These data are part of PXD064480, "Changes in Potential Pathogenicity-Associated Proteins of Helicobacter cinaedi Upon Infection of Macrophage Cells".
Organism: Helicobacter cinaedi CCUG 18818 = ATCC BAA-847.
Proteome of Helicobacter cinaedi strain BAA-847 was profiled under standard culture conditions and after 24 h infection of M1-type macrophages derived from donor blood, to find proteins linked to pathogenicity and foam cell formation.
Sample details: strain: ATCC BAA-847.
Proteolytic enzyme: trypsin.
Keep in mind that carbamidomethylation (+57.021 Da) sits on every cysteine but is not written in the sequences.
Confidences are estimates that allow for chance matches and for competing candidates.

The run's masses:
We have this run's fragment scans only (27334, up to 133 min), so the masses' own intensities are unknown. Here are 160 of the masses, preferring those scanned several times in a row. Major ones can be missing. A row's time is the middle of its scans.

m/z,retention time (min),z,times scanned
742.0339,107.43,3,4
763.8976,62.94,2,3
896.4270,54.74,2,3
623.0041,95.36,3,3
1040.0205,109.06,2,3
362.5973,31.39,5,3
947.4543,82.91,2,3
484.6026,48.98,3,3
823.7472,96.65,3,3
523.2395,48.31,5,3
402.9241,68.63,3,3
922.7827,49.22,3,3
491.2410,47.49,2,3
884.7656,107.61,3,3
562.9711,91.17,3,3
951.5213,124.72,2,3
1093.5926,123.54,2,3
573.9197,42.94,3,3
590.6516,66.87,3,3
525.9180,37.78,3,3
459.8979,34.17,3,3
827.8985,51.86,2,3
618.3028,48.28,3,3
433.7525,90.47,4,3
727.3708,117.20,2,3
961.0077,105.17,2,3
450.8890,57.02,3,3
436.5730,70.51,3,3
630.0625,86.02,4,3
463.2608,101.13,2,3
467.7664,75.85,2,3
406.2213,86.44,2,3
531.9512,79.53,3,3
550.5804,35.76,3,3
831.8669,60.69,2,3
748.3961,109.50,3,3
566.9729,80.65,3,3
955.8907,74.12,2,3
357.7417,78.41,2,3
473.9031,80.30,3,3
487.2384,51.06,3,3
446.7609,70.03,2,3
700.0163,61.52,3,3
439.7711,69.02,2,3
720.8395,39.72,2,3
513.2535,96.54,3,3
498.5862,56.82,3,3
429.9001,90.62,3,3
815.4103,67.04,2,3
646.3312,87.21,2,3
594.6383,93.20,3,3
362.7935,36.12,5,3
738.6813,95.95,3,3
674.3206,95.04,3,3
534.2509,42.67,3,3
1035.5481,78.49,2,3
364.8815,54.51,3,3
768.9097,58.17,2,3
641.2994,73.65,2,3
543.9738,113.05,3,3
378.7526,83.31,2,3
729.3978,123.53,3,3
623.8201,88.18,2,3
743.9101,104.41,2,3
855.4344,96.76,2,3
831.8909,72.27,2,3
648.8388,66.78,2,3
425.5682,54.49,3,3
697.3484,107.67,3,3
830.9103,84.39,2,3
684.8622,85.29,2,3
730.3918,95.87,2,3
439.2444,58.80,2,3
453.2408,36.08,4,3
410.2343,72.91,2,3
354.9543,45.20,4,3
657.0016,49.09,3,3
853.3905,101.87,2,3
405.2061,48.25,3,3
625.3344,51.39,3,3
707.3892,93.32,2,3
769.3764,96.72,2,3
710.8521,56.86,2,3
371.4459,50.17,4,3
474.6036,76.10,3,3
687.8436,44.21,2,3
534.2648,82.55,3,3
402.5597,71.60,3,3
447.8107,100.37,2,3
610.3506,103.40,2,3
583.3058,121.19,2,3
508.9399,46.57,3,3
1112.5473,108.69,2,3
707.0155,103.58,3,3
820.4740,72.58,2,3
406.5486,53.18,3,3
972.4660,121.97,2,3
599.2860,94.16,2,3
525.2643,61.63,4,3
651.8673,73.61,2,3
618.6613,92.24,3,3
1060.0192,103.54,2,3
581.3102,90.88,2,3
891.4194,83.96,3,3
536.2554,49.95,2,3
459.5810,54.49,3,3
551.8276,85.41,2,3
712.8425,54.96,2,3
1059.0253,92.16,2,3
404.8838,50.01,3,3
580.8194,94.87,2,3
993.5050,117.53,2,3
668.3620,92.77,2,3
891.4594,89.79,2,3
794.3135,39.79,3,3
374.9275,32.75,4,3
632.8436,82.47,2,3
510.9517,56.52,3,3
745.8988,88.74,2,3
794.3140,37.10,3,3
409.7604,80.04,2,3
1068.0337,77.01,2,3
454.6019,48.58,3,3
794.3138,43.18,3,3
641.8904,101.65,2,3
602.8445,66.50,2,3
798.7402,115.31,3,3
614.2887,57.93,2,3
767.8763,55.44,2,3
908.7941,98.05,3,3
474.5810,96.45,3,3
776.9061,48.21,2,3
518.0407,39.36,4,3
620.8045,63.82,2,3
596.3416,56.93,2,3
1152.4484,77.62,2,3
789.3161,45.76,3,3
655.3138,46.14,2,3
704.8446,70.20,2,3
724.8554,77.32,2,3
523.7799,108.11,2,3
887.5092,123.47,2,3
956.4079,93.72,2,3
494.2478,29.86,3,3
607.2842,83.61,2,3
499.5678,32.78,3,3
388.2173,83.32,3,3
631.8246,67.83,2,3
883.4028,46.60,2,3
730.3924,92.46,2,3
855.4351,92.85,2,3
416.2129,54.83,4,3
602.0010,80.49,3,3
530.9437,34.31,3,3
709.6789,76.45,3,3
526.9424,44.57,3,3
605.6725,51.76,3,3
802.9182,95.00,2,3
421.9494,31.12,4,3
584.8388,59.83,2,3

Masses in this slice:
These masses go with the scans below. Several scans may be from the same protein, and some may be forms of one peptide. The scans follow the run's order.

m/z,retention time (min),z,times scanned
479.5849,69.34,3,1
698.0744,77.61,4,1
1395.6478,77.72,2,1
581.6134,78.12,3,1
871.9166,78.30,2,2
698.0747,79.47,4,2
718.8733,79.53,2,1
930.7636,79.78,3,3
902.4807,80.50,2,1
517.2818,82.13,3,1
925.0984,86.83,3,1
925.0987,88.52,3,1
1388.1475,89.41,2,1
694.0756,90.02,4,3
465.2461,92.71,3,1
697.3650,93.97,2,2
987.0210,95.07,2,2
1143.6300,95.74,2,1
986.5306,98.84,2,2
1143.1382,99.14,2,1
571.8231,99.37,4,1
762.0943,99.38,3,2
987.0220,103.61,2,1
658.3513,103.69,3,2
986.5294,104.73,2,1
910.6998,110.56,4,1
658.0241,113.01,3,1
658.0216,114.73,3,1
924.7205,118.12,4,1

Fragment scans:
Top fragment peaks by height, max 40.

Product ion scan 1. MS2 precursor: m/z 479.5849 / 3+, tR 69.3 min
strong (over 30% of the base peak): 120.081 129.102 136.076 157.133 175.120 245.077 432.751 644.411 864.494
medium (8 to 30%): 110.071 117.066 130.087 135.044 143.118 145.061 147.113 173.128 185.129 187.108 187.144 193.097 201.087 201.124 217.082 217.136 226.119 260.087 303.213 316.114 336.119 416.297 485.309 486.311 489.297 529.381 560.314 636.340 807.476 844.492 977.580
Assignments:
ion	m/z
y1	175.12
y2	303.21
y3	416.30
y4	529.38
y5	644.41
y6	807.48
y7	864.49
y7^2	432.75
y8	977.58
y8^2	489.30
b2	145.06
b3	260.09
a2	117.07
AI-CO internal	157.13
AI internal	185.13
EA internal	201.09
DE-CO internal	217.08
DE internal	245.08
DEA internal	316.11
GYD internal	336.12
Y immonium	136.08
Ranking:
1. SGDEAIGYDIIKR, probability 99%
Protein: Chaperonin GroEL (groEL, A0AAI8QI73)

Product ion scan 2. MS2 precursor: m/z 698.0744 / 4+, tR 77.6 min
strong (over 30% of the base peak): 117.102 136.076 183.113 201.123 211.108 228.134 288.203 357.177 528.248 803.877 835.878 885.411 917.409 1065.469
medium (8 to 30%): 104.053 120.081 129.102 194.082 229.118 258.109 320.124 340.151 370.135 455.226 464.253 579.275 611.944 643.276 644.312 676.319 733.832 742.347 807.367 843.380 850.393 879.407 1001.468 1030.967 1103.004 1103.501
Assignments:
ion	m/z
y4	528.25
y5	643.28
y6	742.35
y7	879.41
y9	1065.47
y12^2	676.32
y13^2	733.83
y14^2	807.37
y15^2	835.88
y16^2	917.41
y16^3	611.94
y19^2	1030.97
y21^2	1103.00
b2	228.13
b3	357.18
b9	843.38
y1-H2O	129.10
y4-CH4SO	464.25
y5-CH4SO	579.28
y9-CH4SO	1001.47
y15-CH4SO^2	803.88
y16-CH4SO^2	885.41
b2-NH3	211.11
b3-NH3	340.15
EV-CO internal	201.12
EV internal	229.12
QE internal	258.11
GFD internal	320.12
M immonium	104.05
F immonium	120.08
Y immonium	136.08
y21^2 iso1	1103.50
Ranking:
1. VQEVEGSGGIYGFDASKGEHVDSM[Oxidation]FK, probability 99%
Protein: Chaperonin GroEL (groEL, A0AAI8QI73)

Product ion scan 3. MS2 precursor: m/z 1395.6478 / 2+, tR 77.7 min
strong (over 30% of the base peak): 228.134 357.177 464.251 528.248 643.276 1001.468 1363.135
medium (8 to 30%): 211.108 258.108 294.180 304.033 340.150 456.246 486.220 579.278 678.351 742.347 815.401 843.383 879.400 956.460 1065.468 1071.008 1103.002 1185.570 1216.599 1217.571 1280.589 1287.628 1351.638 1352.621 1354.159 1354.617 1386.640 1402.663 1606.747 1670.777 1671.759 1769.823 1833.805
Assignments:
ion	m/z
y2	294.18
y4	528.25
y5	643.28
y6	742.35
y7	879.40
y9	1065.47
y11	1280.59
y12	1351.64
y16	1833.81
y21^2	1103.00
b2	228.13
b3	357.18
b4	456.25
b9	843.38
b10	956.46
y4-CH4SO	464.25
y5-CH4SO	579.28
y6-CH4SO	678.35
y7-CH4SO	815.40
y9-CH4SO	1001.47
y11-CH4SO	1216.60
y12-CH4SO	1287.63
y13-CH4SO	1402.66
y15-CH4SO	1606.75
y16-CH4SO	1769.82
b2-NH3	211.11
b3-NH3	340.15
parent-CH4SO^2	1363.14
parent-NH3^2	1386.64
QE internal	258.11
QEVE internal	486.22
Ranking:
1. VQEVEGSGGIYGFDASKGEHVDSM[Oxidation]FK picked at isotope +1, probability 99%
Protein: Chaperonin GroEL (groEL, A0AAI8QI73)

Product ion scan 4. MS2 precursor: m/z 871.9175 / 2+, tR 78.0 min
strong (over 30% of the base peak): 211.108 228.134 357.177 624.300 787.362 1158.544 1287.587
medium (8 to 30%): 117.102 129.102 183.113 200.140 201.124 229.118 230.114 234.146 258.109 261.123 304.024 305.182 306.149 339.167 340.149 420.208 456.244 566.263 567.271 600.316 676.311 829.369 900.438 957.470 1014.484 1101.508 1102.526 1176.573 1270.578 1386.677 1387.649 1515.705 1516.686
Assignments:
ion	m/z
y2	234.15
y3	305.18
y4	420.21
y5	567.27
y6	624.30
y7	787.36
y8	900.44
y9	957.47
y10	1014.48
y11	1101.51
y12	1158.54
y13	1287.59
y14	1386.68
y15	1515.71
b2	228.13
b3	357.18
b4	456.24
y1-H2O	129.10
y13-NH3	1270.58
b2-NH3	211.11
b3-H2O	339.17
b3-NH3	340.15
a2	200.14
EV-CO internal	201.12
EV internal	229.12
QE-CO internal	230.11
QE internal	258.11
Ranking:
1. VQEVEGSGGIYGFDASK, probability 99%
Protein: Chaperonin GroEL (groEL, A0AAI8QI73)

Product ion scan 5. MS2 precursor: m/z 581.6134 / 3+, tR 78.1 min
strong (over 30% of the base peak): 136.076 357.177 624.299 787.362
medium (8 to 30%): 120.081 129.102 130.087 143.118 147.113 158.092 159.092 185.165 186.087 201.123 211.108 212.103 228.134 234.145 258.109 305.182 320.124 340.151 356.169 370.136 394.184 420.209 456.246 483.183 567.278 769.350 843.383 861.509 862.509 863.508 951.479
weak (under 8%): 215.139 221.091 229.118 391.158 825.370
Same neutral mass as scan 4, in a different charge state and at about the same time. The peaks in common include scan 4's b3, b4, y2, y3, y4, y5, y6 and y7.
Assignments:
ion	m/z
y1	147.11
y2	234.15
y3	305.18
y4	420.21
y5	567.28
y6	624.30
y7	787.36
y7^2	394.18
b2	228.13
b3	357.18
b4	456.25
b9	843.38
y1-H2O	129.10
y1-NH3	130.09
b2-NH3	211.11
b3-NH3	340.15
b9-H2O	825.37
EV-CO internal	201.12
YG internal	221.09
EV internal	229.12
QE internal	258.11
GFD internal	320.12
F immonium	120.08
Y immonium	136.08
Ranking:
1. VQEVEGSGGIYGFDASK, probability 99%
Protein: Chaperonin GroEL (groEL, A0AAI8QI73)

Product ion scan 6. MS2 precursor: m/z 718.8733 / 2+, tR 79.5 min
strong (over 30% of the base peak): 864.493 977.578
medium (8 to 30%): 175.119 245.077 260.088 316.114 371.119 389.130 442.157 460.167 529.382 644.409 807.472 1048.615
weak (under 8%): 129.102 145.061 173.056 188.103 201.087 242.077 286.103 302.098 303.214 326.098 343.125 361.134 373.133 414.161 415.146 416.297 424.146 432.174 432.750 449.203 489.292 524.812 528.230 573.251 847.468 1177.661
The same neutral mass as scan 1, at another charge, but 10 min later. The peaks in common include scan 1's y3, y4, y5, y6, y7, y7^2, y8 and y8^2.
Assignments:
ion	m/z
y1	175.12
y2	303.21
y3	416.30
y4	529.38
y5	644.41
y6	807.47
y7	864.49
y7^2	432.75
y8	977.58
y8^2	489.29
y9	1048.62
y9^2	524.81
y10	1177.66
b2	145.06
b3	260.09
b4	389.13
b5	460.17
b6	573.25
y7-NH3	847.47
b3-H2O	242.08
b4-H2O	371.12
b5-H2O	442.16
a4	361.13
a5	432.17
GD internal	173.06
EA internal	201.09
DE internal	245.08
GDE internal	302.10
DEA internal	316.11
GDEA internal	373.13
IGYD internal	449.20
Ranking:
1. SGDEAIGYDIIKR, probability 99%
Protein: Chaperonin GroEL (groEL, A0AAI8QI73)

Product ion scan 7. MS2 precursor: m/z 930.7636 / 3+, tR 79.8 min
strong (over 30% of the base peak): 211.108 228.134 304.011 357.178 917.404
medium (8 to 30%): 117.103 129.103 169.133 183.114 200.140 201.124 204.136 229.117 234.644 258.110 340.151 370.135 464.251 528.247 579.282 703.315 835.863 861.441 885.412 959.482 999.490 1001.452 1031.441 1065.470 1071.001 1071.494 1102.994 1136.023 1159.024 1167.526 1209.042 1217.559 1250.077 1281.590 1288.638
Assignments:
ion	m/z
y4	528.25
y9	1065.47
y15^2	835.86
y16^2	917.40
y21^2	1102.99
y22^2	1167.53
y24^2	1281.59
b2	228.13
b3	357.18
y1-H2O	129.10
y4-CH4SO	464.25
y16-CH4SO^2	885.41
y21-CH4SO^2	1071.00
y22-NH3^2	1159.02
b2-NH3	211.11
b3-NH3	340.15
a2	200.14
EV-CO internal	201.12
EV internal	229.12
QE internal	258.11
y21-CH4SO^2 iso1	1071.49
Ranking:
1. VQEVEGSGGIYGFDASKGEHVDSM[Oxidation]FK picked at isotope +1, probability 90%
Protein: Chaperonin GroEL (groEL, A0AAI8QI73)

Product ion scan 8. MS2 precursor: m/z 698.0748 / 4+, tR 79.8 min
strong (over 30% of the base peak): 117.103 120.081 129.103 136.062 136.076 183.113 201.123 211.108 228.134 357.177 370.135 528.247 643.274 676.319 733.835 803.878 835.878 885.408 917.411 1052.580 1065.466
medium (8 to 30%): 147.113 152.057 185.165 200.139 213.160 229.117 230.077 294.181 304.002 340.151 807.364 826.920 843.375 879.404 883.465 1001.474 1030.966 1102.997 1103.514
Same precursor as scan 2, but 2 min later. The peaks in common include that scan's y9, y12^2, y13^2, y14^2, y15^2, y16^2, y19^2 and y21^2.
Assignments:
ion	m/z
y1	147.11
y2	294.18
y4	528.25
y5	643.27
y7	879.40
y9	1065.47
y12^2	676.32
y13^2	733.84
y14^2	807.36
y15^2	835.88
y16^2	917.41
y19^2	1030.97
y21^2	1103.00
b2	228.13
b3	357.18
b9	843.38
y1-H2O	129.10
y9-CH4SO	1001.47
y15-CH4SO^2	803.88
y16-CH4SO^2	885.41
b2-NH3	211.11
b3-NH3	340.15
a2	200.14
EV-CO internal	201.12
EV internal	229.12
F immonium	120.08
Y immonium	136.08
Ranking:
1. VQEVEGSGGIYGFDASKGEHVDSM[Oxidation]FK, probability 99%
Protein: Chaperonin GroEL (groEL, A0AAI8QI73)

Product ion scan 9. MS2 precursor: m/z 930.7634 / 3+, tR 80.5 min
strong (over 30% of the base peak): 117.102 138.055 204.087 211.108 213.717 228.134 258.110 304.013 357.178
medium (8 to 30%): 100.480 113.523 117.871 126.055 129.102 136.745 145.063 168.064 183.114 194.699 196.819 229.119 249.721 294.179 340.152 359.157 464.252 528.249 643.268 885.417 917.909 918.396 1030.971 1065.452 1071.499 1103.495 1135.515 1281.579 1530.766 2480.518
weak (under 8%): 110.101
Assignments:
ion	m/z
y2	294.18
y4	528.25
y5	643.27
y9	1065.45
y19^2	1030.97
y24^2	1281.58
b2	228.13
b3	357.18
y1-H2O	129.10
y4-CH4SO	464.25
b2-NH3	211.11
b3-NH3	340.15
Ranking:
1. VQEVEGSGGIYGFDASKGEHVDSM[Oxidation]FK picked at isotope +1, probability 90%
Protein: Chaperonin GroEL (groEL, A0AAI8QI73)

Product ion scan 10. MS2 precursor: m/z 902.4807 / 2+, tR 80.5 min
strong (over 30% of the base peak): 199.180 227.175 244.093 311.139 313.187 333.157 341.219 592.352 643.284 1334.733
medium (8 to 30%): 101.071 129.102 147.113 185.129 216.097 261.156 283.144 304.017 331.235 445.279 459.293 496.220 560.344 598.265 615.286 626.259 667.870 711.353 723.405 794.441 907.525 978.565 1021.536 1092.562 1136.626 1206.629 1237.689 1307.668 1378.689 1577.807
Assignments:
ion	m/z
y1	147.11
y2	261.16
y4	459.29
y10	1021.54
y11	1092.56
y12	1206.63
y13	1307.67
y14	1378.69
b2	185.13
b3	313.19
y1-H2O	129.10
DAG internal	244.09
Q immonium	101.07
Ranking:
1. LAQIATNAGYDAGVVVNK, probability 99%
Protein: Chaperonin GroEL (groEL, A0AAI8QI73)

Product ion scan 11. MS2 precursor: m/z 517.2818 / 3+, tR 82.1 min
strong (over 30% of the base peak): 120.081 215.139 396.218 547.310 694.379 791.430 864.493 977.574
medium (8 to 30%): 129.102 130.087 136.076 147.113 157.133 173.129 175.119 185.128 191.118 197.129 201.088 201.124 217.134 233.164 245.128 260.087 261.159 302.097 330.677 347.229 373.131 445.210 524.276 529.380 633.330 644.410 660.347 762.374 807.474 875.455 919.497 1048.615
Relative to scan 1, this peptide measures about 113.09 Da heavier. Recurring here: that scan's y1, y4, y5, y6, y7 and y8.
Assignments:
ion	m/z
y1	175.12
y4	529.38
y5	644.41
y6	807.47
y7	864.49
y8	977.57
y9	1048.62
b2	201.12
a2	173.13
SGD internal	260.09
GDE internal	302.10
Y immonium	136.08
Ranking:
1. LSGDEAIGYDIIKR, probability 99%
Protein: Chaperonin GroEL (groEL, A0AAI8QI73)

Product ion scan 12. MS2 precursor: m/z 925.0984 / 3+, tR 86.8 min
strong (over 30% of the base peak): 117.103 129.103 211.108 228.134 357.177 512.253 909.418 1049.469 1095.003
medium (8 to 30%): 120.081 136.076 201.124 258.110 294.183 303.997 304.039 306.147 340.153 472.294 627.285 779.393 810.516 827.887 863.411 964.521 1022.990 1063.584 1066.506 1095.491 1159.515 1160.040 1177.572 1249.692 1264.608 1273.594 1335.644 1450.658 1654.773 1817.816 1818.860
Compared with scan 2, this peptide measures about 16.00 Da lighter. Recurring here: scan 2's b2 and b3. Moved by the same mass, divided by the ion's charge: that scan's y4 to 512.25, y5 to 627.29, y7 to 863.41, y9 to 1049.47, y15^2 to 827.89.
Assignments:
ion	m/z
y2	294.18
y4	512.25
y5	627.29
y7	863.41
y9	1049.47
y10	1177.57
y11	1264.61
y12	1335.64
y13	1450.66
y15	1654.77
y15^2	827.89
y16	1817.82
y16^2	909.42
y19^2	1022.99
y20^2	1066.51
y21^2	1095.00
y22^2	1159.52
y24^2	1273.59
b2	228.13
b3	357.18
y1-H2O	129.10
b2-NH3	211.11
b3-NH3	340.15
QE internal	258.11
F immonium	120.08
Y immonium	136.08
Ranking:
1. VQEVEGSGGIYGFDASKGEHVDSMFK, probability 99%
Protein: Chaperonin GroEL (groEL, A0AAI8QI73)

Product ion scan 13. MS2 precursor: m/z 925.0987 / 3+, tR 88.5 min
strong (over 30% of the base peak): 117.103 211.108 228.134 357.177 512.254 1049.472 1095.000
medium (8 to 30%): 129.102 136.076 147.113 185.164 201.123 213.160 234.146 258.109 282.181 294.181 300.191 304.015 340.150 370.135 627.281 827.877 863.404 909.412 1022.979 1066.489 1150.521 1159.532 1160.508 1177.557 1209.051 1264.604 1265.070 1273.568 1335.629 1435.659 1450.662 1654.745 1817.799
The same precursor as scan 12, but 2 min later. Recurring here: that scan's y15^2, y16, y16^2, y19^2, y20^2, y21^2, y22^2 and y24^2.
Assignments:
ion	m/z
y1	147.11
y2	294.18
y4	512.25
y5	627.28
y7	863.40
y9	1049.47
y10	1177.56
y11	1264.60
y12	1335.63
y13	1450.66
y15	1654.75
y15^2	827.88
y16	1817.80
y16^2	909.41
y19^2	1022.98
y20^2	1066.49
y21^2	1095.00
y22^2	1159.53
y23^2	1209.05
y24^2	1273.57
b2	228.13
b3	357.18
y1-H2O	129.10
y22-H2O^2	1150.52
y24-NH3^2	1265.07
b2-NH3	211.11
b3-NH3	340.15
QE internal	258.11
Y immonium	136.08
Ranking:
1. VQEVEGSGGIYGFDASKGEHVDSMFK, probability 99%
Protein: Chaperonin GroEL (groEL, A0AAI8QI73)

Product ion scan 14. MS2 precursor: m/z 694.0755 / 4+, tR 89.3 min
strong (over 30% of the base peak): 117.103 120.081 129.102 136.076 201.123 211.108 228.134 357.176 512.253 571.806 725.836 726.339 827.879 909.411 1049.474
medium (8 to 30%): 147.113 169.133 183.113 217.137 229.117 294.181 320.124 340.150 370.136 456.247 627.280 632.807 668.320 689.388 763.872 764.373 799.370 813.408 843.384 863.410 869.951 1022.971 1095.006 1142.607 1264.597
Same neutral mass as scan 12, at another charge, but 3 min later. Recurring here: scan 12's y5, y7, y9, y11, y15^2, y16^2, y19^2 and y21^2.
Assignments:
ion	m/z
y1	147.11
y2	294.18
y4	512.25
y5	627.28
y7	863.41
y9	1049.47
y11	1264.60
y11^2	632.81
y12^2	668.32
y13^2	725.84
y14^2	799.37
y15^2	827.88
y16^2	909.41
y19^2	1022.97
y21^2	1095.01
b2	228.13
b3	357.18
b4	456.25
b9	843.38
y1-H2O	129.10
b2-NH3	211.11
b3-NH3	340.15
EV-CO internal	201.12
EV internal	229.12
GFD internal	320.12
F immonium	120.08
Y immonium	136.08
y13^2 iso1	726.34
Ranking:
1. VQEVEGSGGIYGFDASKGEHVDSMFK, probability 99%
Protein: Chaperonin GroEL (groEL, A0AAI8QI73)

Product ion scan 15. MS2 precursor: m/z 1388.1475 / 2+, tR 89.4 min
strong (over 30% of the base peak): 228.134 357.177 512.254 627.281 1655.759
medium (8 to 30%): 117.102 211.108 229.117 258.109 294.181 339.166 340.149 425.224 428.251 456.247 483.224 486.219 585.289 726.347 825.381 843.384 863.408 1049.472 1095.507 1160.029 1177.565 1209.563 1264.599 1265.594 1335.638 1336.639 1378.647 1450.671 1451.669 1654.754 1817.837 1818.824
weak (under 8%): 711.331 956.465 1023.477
Assignments:
ion	m/z
y2	294.18
y3	425.22
y4	512.25
y5	627.28
y6	726.35
y7	863.41
y9	1049.47
y10	1177.57
y11	1264.60
y12	1335.64
y13	1450.67
y15	1654.75
b2	228.13
b3	357.18
b4	456.25
b5	585.29
b9	843.38
b10	956.47
b2-NH3	211.11
b3-H2O	339.17
b3-NH3	340.15
b7-H2O	711.33
b9-H2O	825.38
a4	428.25
EV internal	229.12
QE internal	258.11
QEVE internal	486.22
y11 iso1	1265.59
y12 iso1	1336.64
y13 iso1	1451.67
y15 iso1	1655.76
Ranking:
1. VQEVEGSGGIYGFDASKGEHVDSMFK picked at isotope +2, probability 99%
Protein: Chaperonin GroEL (groEL, A0AAI8QI73)

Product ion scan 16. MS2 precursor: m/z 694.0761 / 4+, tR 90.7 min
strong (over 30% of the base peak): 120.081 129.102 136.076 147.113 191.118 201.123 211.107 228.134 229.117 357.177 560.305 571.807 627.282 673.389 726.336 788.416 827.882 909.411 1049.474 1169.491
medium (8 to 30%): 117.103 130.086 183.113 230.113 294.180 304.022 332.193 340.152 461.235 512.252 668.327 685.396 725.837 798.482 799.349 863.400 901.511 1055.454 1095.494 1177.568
The same neutral mass as scan 13, in a different charge state, but 2 min later. Shared peaks include scan 13's y2, y4, y5, y7, y9, y10, y15^2 and y16^2.
Assignments:
ion	m/z
y1	147.11
y2	294.18
y4	512.25
y5	627.28
y7	863.40
y9	1049.47
y10	1177.57
y12^2	668.33
y13^2	725.84
y15^2	827.88
y16^2	909.41
b2	228.13
b3	357.18
y1-H2O	129.10
y1-NH3	130.09
b2-NH3	211.11
b3-NH3	340.15
EV-CO internal	201.12
EV internal	229.12
F immonium	120.08
Y immonium	136.08
y13^2 iso1	726.34
Ranking:
1. VQEVEGSGGIYGFDASKGEHVDSMFK, probability 99%
Protein: Chaperonin GroEL (groEL, A0AAI8QI73)

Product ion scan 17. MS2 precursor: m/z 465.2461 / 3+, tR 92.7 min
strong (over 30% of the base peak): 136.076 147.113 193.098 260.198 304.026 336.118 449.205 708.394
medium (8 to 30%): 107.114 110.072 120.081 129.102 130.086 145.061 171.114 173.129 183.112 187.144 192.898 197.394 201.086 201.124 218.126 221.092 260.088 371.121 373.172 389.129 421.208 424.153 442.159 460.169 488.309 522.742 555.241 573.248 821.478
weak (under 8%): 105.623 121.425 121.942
Compared with scan 11, the neutral mass is about 156.11 Da lighter. Shared peaks include scan 11's b2. Moved by the same mass: scan 11's y5 to 488.31 (y4 here), y7 to 708.39 (y6 here), y8 to 821.48 (y7 here).
Assignments:
ion	m/z
y1	147.11
y2	260.20
y3^2	187.14
y4	488.31
y6	708.39
y7	821.48
b2	201.12
b4	373.17
b6	573.25
y1-H2O	129.10
y1-NH3	130.09
b2-H2O	183.11
b6-H2O	555.24
a2	173.13
SG internal	145.06
IG internal	171.11
GY-CO internal	193.10
EA internal	201.09
GY internal	221.09
SGD internal	260.09
GYD internal	336.12
SGDE internal	389.13
IGYD internal	449.21
Y immonium	136.08
Ranking:
1. LSGDEAIGYDIIK, probability 99%
Protein: Chaperonin GroEL (groEL, A0AAI8QI73)

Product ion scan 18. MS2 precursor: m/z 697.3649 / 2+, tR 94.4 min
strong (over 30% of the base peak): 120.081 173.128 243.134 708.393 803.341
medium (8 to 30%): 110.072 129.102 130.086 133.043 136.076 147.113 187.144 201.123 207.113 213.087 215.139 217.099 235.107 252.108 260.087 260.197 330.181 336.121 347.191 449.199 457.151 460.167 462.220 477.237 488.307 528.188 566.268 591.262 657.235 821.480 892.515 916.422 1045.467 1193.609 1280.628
The same neutral mass as scan 17, in a different charge state, but 2 min later. Recurring here: that scan's b2, y1, y2, y4, y6 and y7.
Assignments:
ion	m/z
y1	147.11
y2	260.20
y4	488.31
y6	708.39
y7	821.48
y8	892.52
y11	1193.61
y12	1280.63
b2	201.12
y1-H2O	129.10
y1-NH3	130.09
a2	173.13
SGD internal	260.09
GYD internal	336.12
IGYD internal	449.20
Y immonium	136.08
Ranking:
1. LSGDEAIGYDIIK, probability 99%
Protein: Chaperonin GroEL (groEL, A0AAI8QI73)

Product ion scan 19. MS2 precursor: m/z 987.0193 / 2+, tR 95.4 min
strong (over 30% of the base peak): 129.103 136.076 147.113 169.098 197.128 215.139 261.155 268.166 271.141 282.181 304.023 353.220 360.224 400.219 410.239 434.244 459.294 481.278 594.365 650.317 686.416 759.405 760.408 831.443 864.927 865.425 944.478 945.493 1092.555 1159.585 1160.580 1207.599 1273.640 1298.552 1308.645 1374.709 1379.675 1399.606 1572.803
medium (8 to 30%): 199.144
Relative to scan 10, the neutral mass is about 169.08 Da heavier. The peaks in common include that scan's y1, y2 and y4.
Assignments:
ion	m/z
y1	147.11
y2	261.16
y3	360.22
y4	459.29
y7	686.42
y12	1207.60
y13	1308.65
y14	1379.68
b2	169.10
b3	282.18
b4	353.22
b5	481.28
b6	594.37
y1-H2O	129.10
PLAQ internal	410.24
Y immonium	136.08
Ranking:
1. APLAQIATN[Deamidated]AGYDAGVVVNK, probability 98%
Protein: Chaperonin GroEL (groEL, A0AAI8QI73)

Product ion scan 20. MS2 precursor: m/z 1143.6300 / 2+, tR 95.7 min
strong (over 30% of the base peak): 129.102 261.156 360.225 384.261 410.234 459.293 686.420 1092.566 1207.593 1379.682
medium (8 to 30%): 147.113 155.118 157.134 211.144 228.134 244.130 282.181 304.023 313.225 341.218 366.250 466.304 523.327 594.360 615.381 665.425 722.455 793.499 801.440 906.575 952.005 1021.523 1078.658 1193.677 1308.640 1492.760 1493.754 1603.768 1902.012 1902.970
Assignments:
ion	m/z
y1	147.11
y2	261.16
y3	360.23
y4	459.29
y6	615.38
y7	686.42
y8	801.44
y10	1021.52
y11	1092.57
y12	1207.59
y13	1308.64
y14	1379.68
y15	1492.76
y19	1902.01
b3	313.23
b4	384.26
b7	665.43
b8	793.50
b9	906.58
b11	1078.66
b12	1193.68
y1-H2O	129.10
y2-NH3	244.13
y16-NH3	1603.77
b4-H2O	366.25
a2	157.13
PL internal	211.14
AGV internal	228.13
APL internal	282.18
PLAQIA internal	594.36
y15 iso1	1493.75
Ranking:
1. AIKAPLAQIATN[Deamidated]AGYDAGVVVNK picked at isotope +1, probability 90%
Protein: Chaperonin GroEL (groEL, A0AAI8QI73)

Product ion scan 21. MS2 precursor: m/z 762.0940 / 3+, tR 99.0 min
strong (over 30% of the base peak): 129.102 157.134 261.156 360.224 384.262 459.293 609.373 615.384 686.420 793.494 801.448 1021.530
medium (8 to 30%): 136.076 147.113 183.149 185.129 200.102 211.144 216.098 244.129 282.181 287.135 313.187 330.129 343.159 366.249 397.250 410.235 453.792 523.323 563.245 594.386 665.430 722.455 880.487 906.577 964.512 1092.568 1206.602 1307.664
Relative to scan 10, the neutral mass is about 480.31 Da heavier. The peaks in common include scan 10's y1, y2, y4, y10, y11, y12 and y13. Shifted by that mass: that scan's b2 to 665.43 (b7 here), b3 to 793.49 (b8 here).
Assignments:
ion	m/z
y1	147.11
y2	261.16
y3	360.22
y4	459.29
y6	615.38
y7	686.42
y8	801.45
y9	964.51
y10	1021.53
y11	1092.57
y12	1206.60
y13	1307.66
b2	185.13
b4	384.26
b7	665.43
b8	793.49
b8^2	397.25
b9	906.58
b9^2	453.79
y1-H2O	129.10
y2-NH3	244.13
b4-H2O	366.25
a2	157.13
PL-CO internal	183.15
AQ internal	200.10
PL internal	211.14
TN internal	216.10
APL internal	282.18
ATN internal	287.14
LAQ internal	313.19
DAGV internal	343.16
PLAQI internal	523.32
Y immonium	136.08
Ranking:
1. AIKAPLAQIATNAGYDAGVVVNK, probability 99%
Protein: Chaperonin GroEL (groEL, A0AAI8QI73)

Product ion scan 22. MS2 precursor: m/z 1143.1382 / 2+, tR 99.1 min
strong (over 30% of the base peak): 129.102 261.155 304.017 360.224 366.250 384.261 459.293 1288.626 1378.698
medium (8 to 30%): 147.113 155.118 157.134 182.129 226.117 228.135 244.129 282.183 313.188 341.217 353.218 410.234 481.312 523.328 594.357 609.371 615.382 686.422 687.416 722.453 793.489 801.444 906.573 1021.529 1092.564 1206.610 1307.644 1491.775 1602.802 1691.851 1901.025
Assignments:
ion	m/z
y1	147.11
y2	261.16
y3	360.22
y4	459.29
y6	615.38
y7	686.42
y8	801.44
y10	1021.53
y11	1092.56
y12	1206.61
y13	1307.64
y14	1378.70
y15	1491.78
y19	1901.03
b4	384.26
b5	481.31
b8	793.49
b9	906.57
y1-H2O	129.10
y2-NH3	244.13
y16-NH3	1602.80
b4-H2O	366.25
a2	157.13
AGV internal	228.14
APL internal	282.18
LAQ internal	313.19
APLA internal	353.22
PLAQIA internal	594.36
Ranking:
1. AIKAPLAQIATNAGYDAGVVVNK picked at isotope +1, probability 99%
Protein: Chaperonin GroEL (groEL, A0AAI8QI73)

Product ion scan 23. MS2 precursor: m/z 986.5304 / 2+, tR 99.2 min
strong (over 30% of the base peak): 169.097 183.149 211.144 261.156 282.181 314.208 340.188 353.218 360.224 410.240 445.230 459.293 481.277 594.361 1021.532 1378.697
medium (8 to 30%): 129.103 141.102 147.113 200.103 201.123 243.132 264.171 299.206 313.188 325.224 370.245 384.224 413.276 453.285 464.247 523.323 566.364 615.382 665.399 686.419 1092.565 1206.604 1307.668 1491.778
Against scan 19, the neutral mass is about 0.98 Da lighter. Recurring here: scan 19's b4, b5, b6, y1, y2, y3, y4 and y7. Shifted by that mass: scan 19's y12 to 1206.60, y13 to 1307.67, y14 to 1378.70.
Assignments:
ion	m/z
y1	147.11
y2	261.16
y3	360.22
y4	459.29
y6	615.38
y7	686.42
y10	1021.53
y11	1092.57
y12	1206.60
y13	1307.67
y14	1378.70
y15	1491.78
b2	169.10
b3	282.18
b4	353.22
b5	481.28
b6	594.36
b7	665.40
y1-H2O	129.10
b3-H2O	264.17
b5-NH3	464.25
a2	141.10
a4	325.22
a5	453.29
a6	566.36
PL-CO internal	183.15
AQ internal	200.10
PL internal	211.14
LAQ internal	313.19
AQIA internal	384.22
PLAQ internal	410.24
PLAQI internal	523.32
Ranking:
1. APLAQIATNAGYDAGVVVNK, probability 99%
Protein: Chaperonin GroEL (groEL, A0AAI8QI73)

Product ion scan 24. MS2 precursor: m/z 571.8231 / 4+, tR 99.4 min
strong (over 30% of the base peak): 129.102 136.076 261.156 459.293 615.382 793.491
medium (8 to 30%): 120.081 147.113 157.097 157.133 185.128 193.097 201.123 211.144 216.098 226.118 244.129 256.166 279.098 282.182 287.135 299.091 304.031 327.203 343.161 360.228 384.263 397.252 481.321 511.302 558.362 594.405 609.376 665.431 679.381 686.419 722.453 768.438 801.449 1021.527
The same neutral mass as scan 21, at another charge and at about the same time. Shared peaks include scan 21's y1, y2, y3, y4, y6, y7, y8 and y10.
Assignments:
ion	m/z
y1	147.11
y2	261.16
y3	360.23
y4	459.29
y5	558.36
y6	615.38
y7	686.42
y8	801.45
y10	1021.53
b2	185.13
b4	384.26
b5	481.32
b6	594.41
b7	665.43
b8	793.49
b8^2	397.25
y1-H2O	129.10
y2-NH3	244.13
a2	157.13
GV internal	157.10
PL internal	211.14
TN internal	216.10
GVV internal	256.17
YD internal	279.10
APL internal	282.18
ATN internal	287.14
AGVV internal	327.20
DAGV internal	343.16
Y immonium	136.08
Ranking:
1. AIKAPLAQIATNAGYDAGVVVNK, probability 99%
Protein: Chaperonin GroEL (groEL, A0AAI8QI73)

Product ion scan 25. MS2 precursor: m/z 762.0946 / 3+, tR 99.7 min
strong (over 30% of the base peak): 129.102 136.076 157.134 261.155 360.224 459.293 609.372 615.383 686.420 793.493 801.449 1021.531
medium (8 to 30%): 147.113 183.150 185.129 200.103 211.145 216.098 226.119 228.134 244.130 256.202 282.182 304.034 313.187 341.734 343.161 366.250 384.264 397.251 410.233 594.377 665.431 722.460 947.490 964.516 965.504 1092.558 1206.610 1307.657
The same neutral mass as scan 24, in a different charge state and at about the same time. The peaks in common include scan 24's y1, y2, y3, y4, y6, y7, y8 and y10.
Assignments:
ion	m/z
y1	147.11
y2	261.16
y3	360.22
y4	459.29
y6	615.38
y7	686.42
y8	801.45
y9	964.52
y10	1021.53
y11	1092.56
y12	1206.61
y13	1307.66
b2	185.13
b4	384.26
b7	665.43
b8	793.49
b8^2	397.25
y1-H2O	129.10
y2-NH3	244.13
y9-NH3	947.49
b4-H2O	366.25
a2	157.13
PL-CO internal	183.15
AQ internal	200.10
PL internal	211.15
TN internal	216.10
AGV internal	228.13
APL internal	282.18
LAQ internal	313.19
DAGV internal	343.16
Y immonium	136.08
Ranking:
1. AIKAPLAQIATNAGYDAGVVVNK, probability 99%
Protein: Chaperonin GroEL (groEL, A0AAI8QI73)

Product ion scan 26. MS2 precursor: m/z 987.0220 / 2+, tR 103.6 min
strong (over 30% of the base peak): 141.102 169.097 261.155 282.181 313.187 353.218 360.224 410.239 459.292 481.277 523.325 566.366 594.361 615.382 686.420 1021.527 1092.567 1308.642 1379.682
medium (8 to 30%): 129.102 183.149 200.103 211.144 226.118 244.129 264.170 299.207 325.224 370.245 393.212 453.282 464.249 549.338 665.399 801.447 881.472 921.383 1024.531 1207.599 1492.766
Same precursor as scan 19, but 8 min later. The peaks in common include scan 19's b6, y2, y3, y4, y7, y12, y13 and y14.
Assignments:
ion	m/z
y2	261.16
y3	360.22
y4	459.29
y6	615.38
y7	686.42
y8	801.45
y10	1021.53
y11	1092.57
y12	1207.60
y13	1308.64
y14	1379.68
y15	1492.77
b2	169.10
b3	282.18
b4	353.22
b5	481.28
b6	594.36
b7	665.40
b9	881.47
y1-H2O	129.10
y2-NH3	244.13
b3-H2O	264.17
b5-NH3	464.25
a2	141.10
a4	325.22
a5	453.28
a6	566.37
PL-CO internal	183.15
AQ internal	200.10
PL internal	211.14
LAQ internal	313.19
PLAQ internal	410.24
PLAQI internal	523.33
Ranking:
1. APLAQIATN[Deamidated]AGYDAGVVVNK, probability 99%
Protein: Chaperonin GroEL (groEL, A0AAI8QI73)

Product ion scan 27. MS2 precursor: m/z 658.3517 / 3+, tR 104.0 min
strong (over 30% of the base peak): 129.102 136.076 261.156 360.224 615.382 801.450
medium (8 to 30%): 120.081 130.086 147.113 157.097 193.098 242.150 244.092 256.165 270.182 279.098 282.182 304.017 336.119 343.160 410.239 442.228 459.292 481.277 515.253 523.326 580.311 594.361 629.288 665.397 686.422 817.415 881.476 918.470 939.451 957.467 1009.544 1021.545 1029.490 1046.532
Same neutral mass as scan 26, at another charge and at about the same time. Recurring here: that scan's b9, y2, y3, y4, y6, y7, y8 and y10.
Assignments:
ion	m/z
y1	147.11
y2	261.16
y3	360.22
y4	459.29
y6	615.38
y7	686.42
y8	801.45
y10	1021.55
b3	282.18
b5	481.28
b6	594.36
b7	665.40
b9	881.48
b11	1009.54
y1-H2O	129.10
y1-NH3	130.09
GV internal	157.10
QI internal	242.15
N[Deamidated]AG internal	244.09
GVV internal	256.17
YD internal	279.10
GYD internal	336.12
DAGV internal	343.16
PLAQ internal	410.24
PLAQI internal	523.33
Y immonium	136.08
Ranking:
1. APLAQIATN[Deamidated]AGYDAGVVVNK, probability 95%
Protein: Chaperonin GroEL (groEL, A0AAI8QI73)

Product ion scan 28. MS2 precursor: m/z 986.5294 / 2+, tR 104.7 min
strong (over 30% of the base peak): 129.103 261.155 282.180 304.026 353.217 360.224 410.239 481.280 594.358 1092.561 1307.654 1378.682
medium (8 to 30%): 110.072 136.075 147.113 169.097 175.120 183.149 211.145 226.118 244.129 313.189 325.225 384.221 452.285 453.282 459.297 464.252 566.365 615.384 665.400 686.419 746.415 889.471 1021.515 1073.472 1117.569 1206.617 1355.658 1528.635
Same precursor as scan 23, but 6 min later. Shared peaks include scan 23's y4, y6, y7, y10, y11, y12, y13 and y14.
Assignments:
ion	m/z
y1	147.11
y2	261.16
y3	360.22
y4	459.30
y6	615.38
y7	686.42
y10	1021.52
y11	1092.56
y12	1206.62
y13	1307.65
y14	1378.68
b2	169.10
b3	282.18
b4	353.22
b5	481.28
b6	594.36
b7	665.40
y1-H2O	129.10
y2-NH3	244.13
b5-NH3	464.25
a4	325.23
a5	453.28
a6	566.37
PL-CO internal	183.15
PL internal	211.15
LAQ internal	313.19
AQIA internal	384.22
PLAQ internal	410.24
Y immonium	136.08
Ranking:
1. APLAQIATNAGYDAGVVVNK, probability 99%
Protein: Chaperonin GroEL (groEL, A0AAI8QI73)

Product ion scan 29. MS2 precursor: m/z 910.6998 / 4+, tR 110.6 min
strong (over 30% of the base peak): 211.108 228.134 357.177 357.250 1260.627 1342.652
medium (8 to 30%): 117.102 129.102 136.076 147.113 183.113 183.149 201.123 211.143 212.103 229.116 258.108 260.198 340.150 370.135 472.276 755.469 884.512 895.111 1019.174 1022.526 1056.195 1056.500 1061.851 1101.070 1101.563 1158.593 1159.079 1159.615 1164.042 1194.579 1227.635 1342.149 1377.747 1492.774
Assignments:
ion	m/z
y1	147.11
y2	260.20
y3	357.25
y4	472.28
y7	755.47
y8	884.51
y12	1377.75
y13	1492.77
y20^2	1101.07
y21^2	1158.59
y23^2	1260.63
y24^2	1342.15
y24^3	895.11
y30^3	1061.85
b2	228.13
b3	357.18
b30^3	1056.50
y1-H2O	129.10
b2-NH3	211.11
b3-NH3	340.15
PL-CO internal	183.15
PL internal	211.14
QE internal	258.11
Y immonium	136.08
y20^2 iso1	1101.56
y24^2 iso1	1342.65
Ranking:
1. VQEVEGSGGIYGFDASKGEHVDSMFKEGIIDPLK picked at isotope +1, probability 90%
Protein: Chaperonin GroEL (groEL, A0AAI8QI73)

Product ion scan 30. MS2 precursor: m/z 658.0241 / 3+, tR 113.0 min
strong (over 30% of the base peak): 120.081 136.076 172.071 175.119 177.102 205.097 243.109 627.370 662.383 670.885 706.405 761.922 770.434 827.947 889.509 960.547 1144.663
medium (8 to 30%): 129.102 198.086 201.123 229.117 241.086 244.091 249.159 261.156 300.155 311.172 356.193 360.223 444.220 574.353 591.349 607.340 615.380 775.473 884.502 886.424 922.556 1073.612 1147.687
The same neutral mass as scan 23, in a different charge state, but 14 min later. Recurring here: scan 23's y2, y3 and y6.
Assignments:
ion	m/z
y2	261.16
y3	360.22
y6	615.38
y1-H2O	129.10
Y immonium	136.08
Ranking:
1. APLAQIATNAGYDAGVVVNK, probability 60%
Protein: Chaperonin GroEL (groEL, A0AAI8QI73), if the peptide is right

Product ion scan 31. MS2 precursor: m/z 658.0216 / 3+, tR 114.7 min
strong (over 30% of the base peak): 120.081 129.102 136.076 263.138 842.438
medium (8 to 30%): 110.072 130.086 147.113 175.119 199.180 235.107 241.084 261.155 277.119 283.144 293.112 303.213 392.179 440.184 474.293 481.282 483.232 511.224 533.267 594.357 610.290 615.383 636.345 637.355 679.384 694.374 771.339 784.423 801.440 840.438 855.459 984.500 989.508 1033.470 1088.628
The same neutral mass as scan 28, in a different charge state, but 10 min later. Recurring here: that scan's b5, b6, y1, y2 and y6.
Assignments:
ion	m/z
y1	147.11
y2	261.16
y6	615.38
y8	801.44
b5	481.28
b6	594.36
y1-H2O	129.10
y1-NH3	130.09
y8-NH3	784.42
Y immonium	136.08
Ranking:
1. APLAQIATNAGYDAGVVVNK, probability 90%
Protein: Chaperonin GroEL (groEL, A0AAI8QI73)

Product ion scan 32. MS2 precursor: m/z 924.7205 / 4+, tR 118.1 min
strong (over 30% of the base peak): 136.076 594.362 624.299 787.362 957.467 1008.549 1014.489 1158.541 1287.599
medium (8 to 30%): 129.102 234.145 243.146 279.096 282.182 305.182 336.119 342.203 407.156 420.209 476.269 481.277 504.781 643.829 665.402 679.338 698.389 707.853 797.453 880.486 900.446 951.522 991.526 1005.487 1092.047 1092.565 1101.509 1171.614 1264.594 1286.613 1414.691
Compared with scan 23, this peptide measures about 1723.81 Da heavier. The peaks in common include that scan's b3, b5, b6 and b7.
Assignments:
ion	m/z
y2	234.15
y3	305.18
y4	420.21
y6	624.30
y7	787.36
y8	900.45
y9	957.47
y10	1014.49
y11	1101.51
y12	1158.54
y13	1287.60
y21^2	1092.05
b3	282.18
b5	481.28
b6	594.36
b7	665.40
b9	880.49
b10	951.52
b11	1008.55
b12	1171.61
b15	1414.69
y1-H2O	129.10
b11-NH3	991.53
NK internal	243.15
YD internal	279.10
GYD internal	336.12
AGYD internal	407.16
Y immonium	136.08
Ranking:
1. APLAQIATNAGYDAGVVVNKVQEVEGSGGIYGFDASK, probability 90%
2. PALAQIATNAGYDAGVVVNKVQEVEGSGGIYGFDASK, probability 10%
The order of two neighbouring residues is in doubt.
Protein: Chaperonin GroEL (groEL, A0AAI8QI73)

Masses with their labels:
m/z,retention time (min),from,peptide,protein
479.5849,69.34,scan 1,SGDEAIGYDIIKR,groEL
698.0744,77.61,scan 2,VQEVEGSGGIYGFDASKGEHVDSM[Oxidation]FK,groEL
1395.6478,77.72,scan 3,VQEVEGSGGIYGFDASKGEHVDSM[Oxidation]FK picked at isotope +1,groEL
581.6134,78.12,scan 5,VQEVEGSGGIYGFDASK,groEL
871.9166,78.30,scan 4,VQEVEGSGGIYGFDASK,groEL
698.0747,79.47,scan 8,VQEVEGSGGIYGFDASKGEHVDSM[Oxidation]FK,groEL
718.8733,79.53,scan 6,SGDEAIGYDIIKR,groEL
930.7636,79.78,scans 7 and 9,VQEVEGSGGIYGFDASKGEHVDSM[Oxidation]FK picked at isotope +1,groEL
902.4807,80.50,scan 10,LAQIATNAGYDAGVVVNK,groEL
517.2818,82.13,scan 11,LSGDEAIGYDIIKR,groEL
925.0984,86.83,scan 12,VQEVEGSGGIYGFDASKGEHVDSMFK,groEL
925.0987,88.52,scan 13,VQEVEGSGGIYGFDASKGEHVDSMFK,groEL
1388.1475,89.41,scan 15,VQEVEGSGGIYGFDASKGEHVDSMFK picked at isotope +2,groEL
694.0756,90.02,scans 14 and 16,VQEVEGSGGIYGFDASKGEHVDSMFK,groEL
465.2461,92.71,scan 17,LSGDEAIGYDIIK,groEL
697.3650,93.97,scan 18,LSGDEAIGYDIIK,groEL
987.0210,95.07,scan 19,APLAQIATN[Deamidated]AGYDAGVVVNK,groEL
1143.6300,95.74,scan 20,AIKAPLAQIATN[Deamidated]AGYDAGVVVNK picked at isotope +1,groEL
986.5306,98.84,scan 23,APLAQIATNAGYDAGVVVNK,groEL
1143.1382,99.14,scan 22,AIKAPLAQIATNAGYDAGVVVNK picked at isotope +1,groEL
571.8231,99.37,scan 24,AIKAPLAQIATNAGYDAGVVVNK,groEL
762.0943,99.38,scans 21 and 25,AIKAPLAQIATNAGYDAGVVVNK,groEL
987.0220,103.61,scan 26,APLAQIATN[Deamidated]AGYDAGVVVNK,groEL
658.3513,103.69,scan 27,APLAQIATN[Deamidated]AGYDAGVVVNK,groEL
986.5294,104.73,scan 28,APLAQIATNAGYDAGVVVNK,groEL
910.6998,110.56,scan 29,VQEVEGSGGIYGFDASKGEHVDSMFKEGIIDPLK picked at isotope +1,groEL
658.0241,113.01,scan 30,APLAQIATNAGYDAGVVVNK (uncertain),"groEL, if the peptide is right"
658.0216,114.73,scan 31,APLAQIATNAGYDAGVVVNK,groEL
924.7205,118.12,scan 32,APLAQIATNAGYDAGVVVNKVQEVEGSGGIYGFDASK,groEL

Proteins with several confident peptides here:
- Scans 1, 2, 3, 4, 5, 6, 7, 8, 9, 10, 11, 12, 13, 14, 15, 16, 17, 18, 19, 20, 21, 22, 23, 24, 25, 26, 27, 28, 29, 31 and 32: 10 peptides of Chaperonin GroEL (groEL, A0AAI8QI73). These scans cover residues 429-499 of its 547 residues. Scan 30 may belong here too.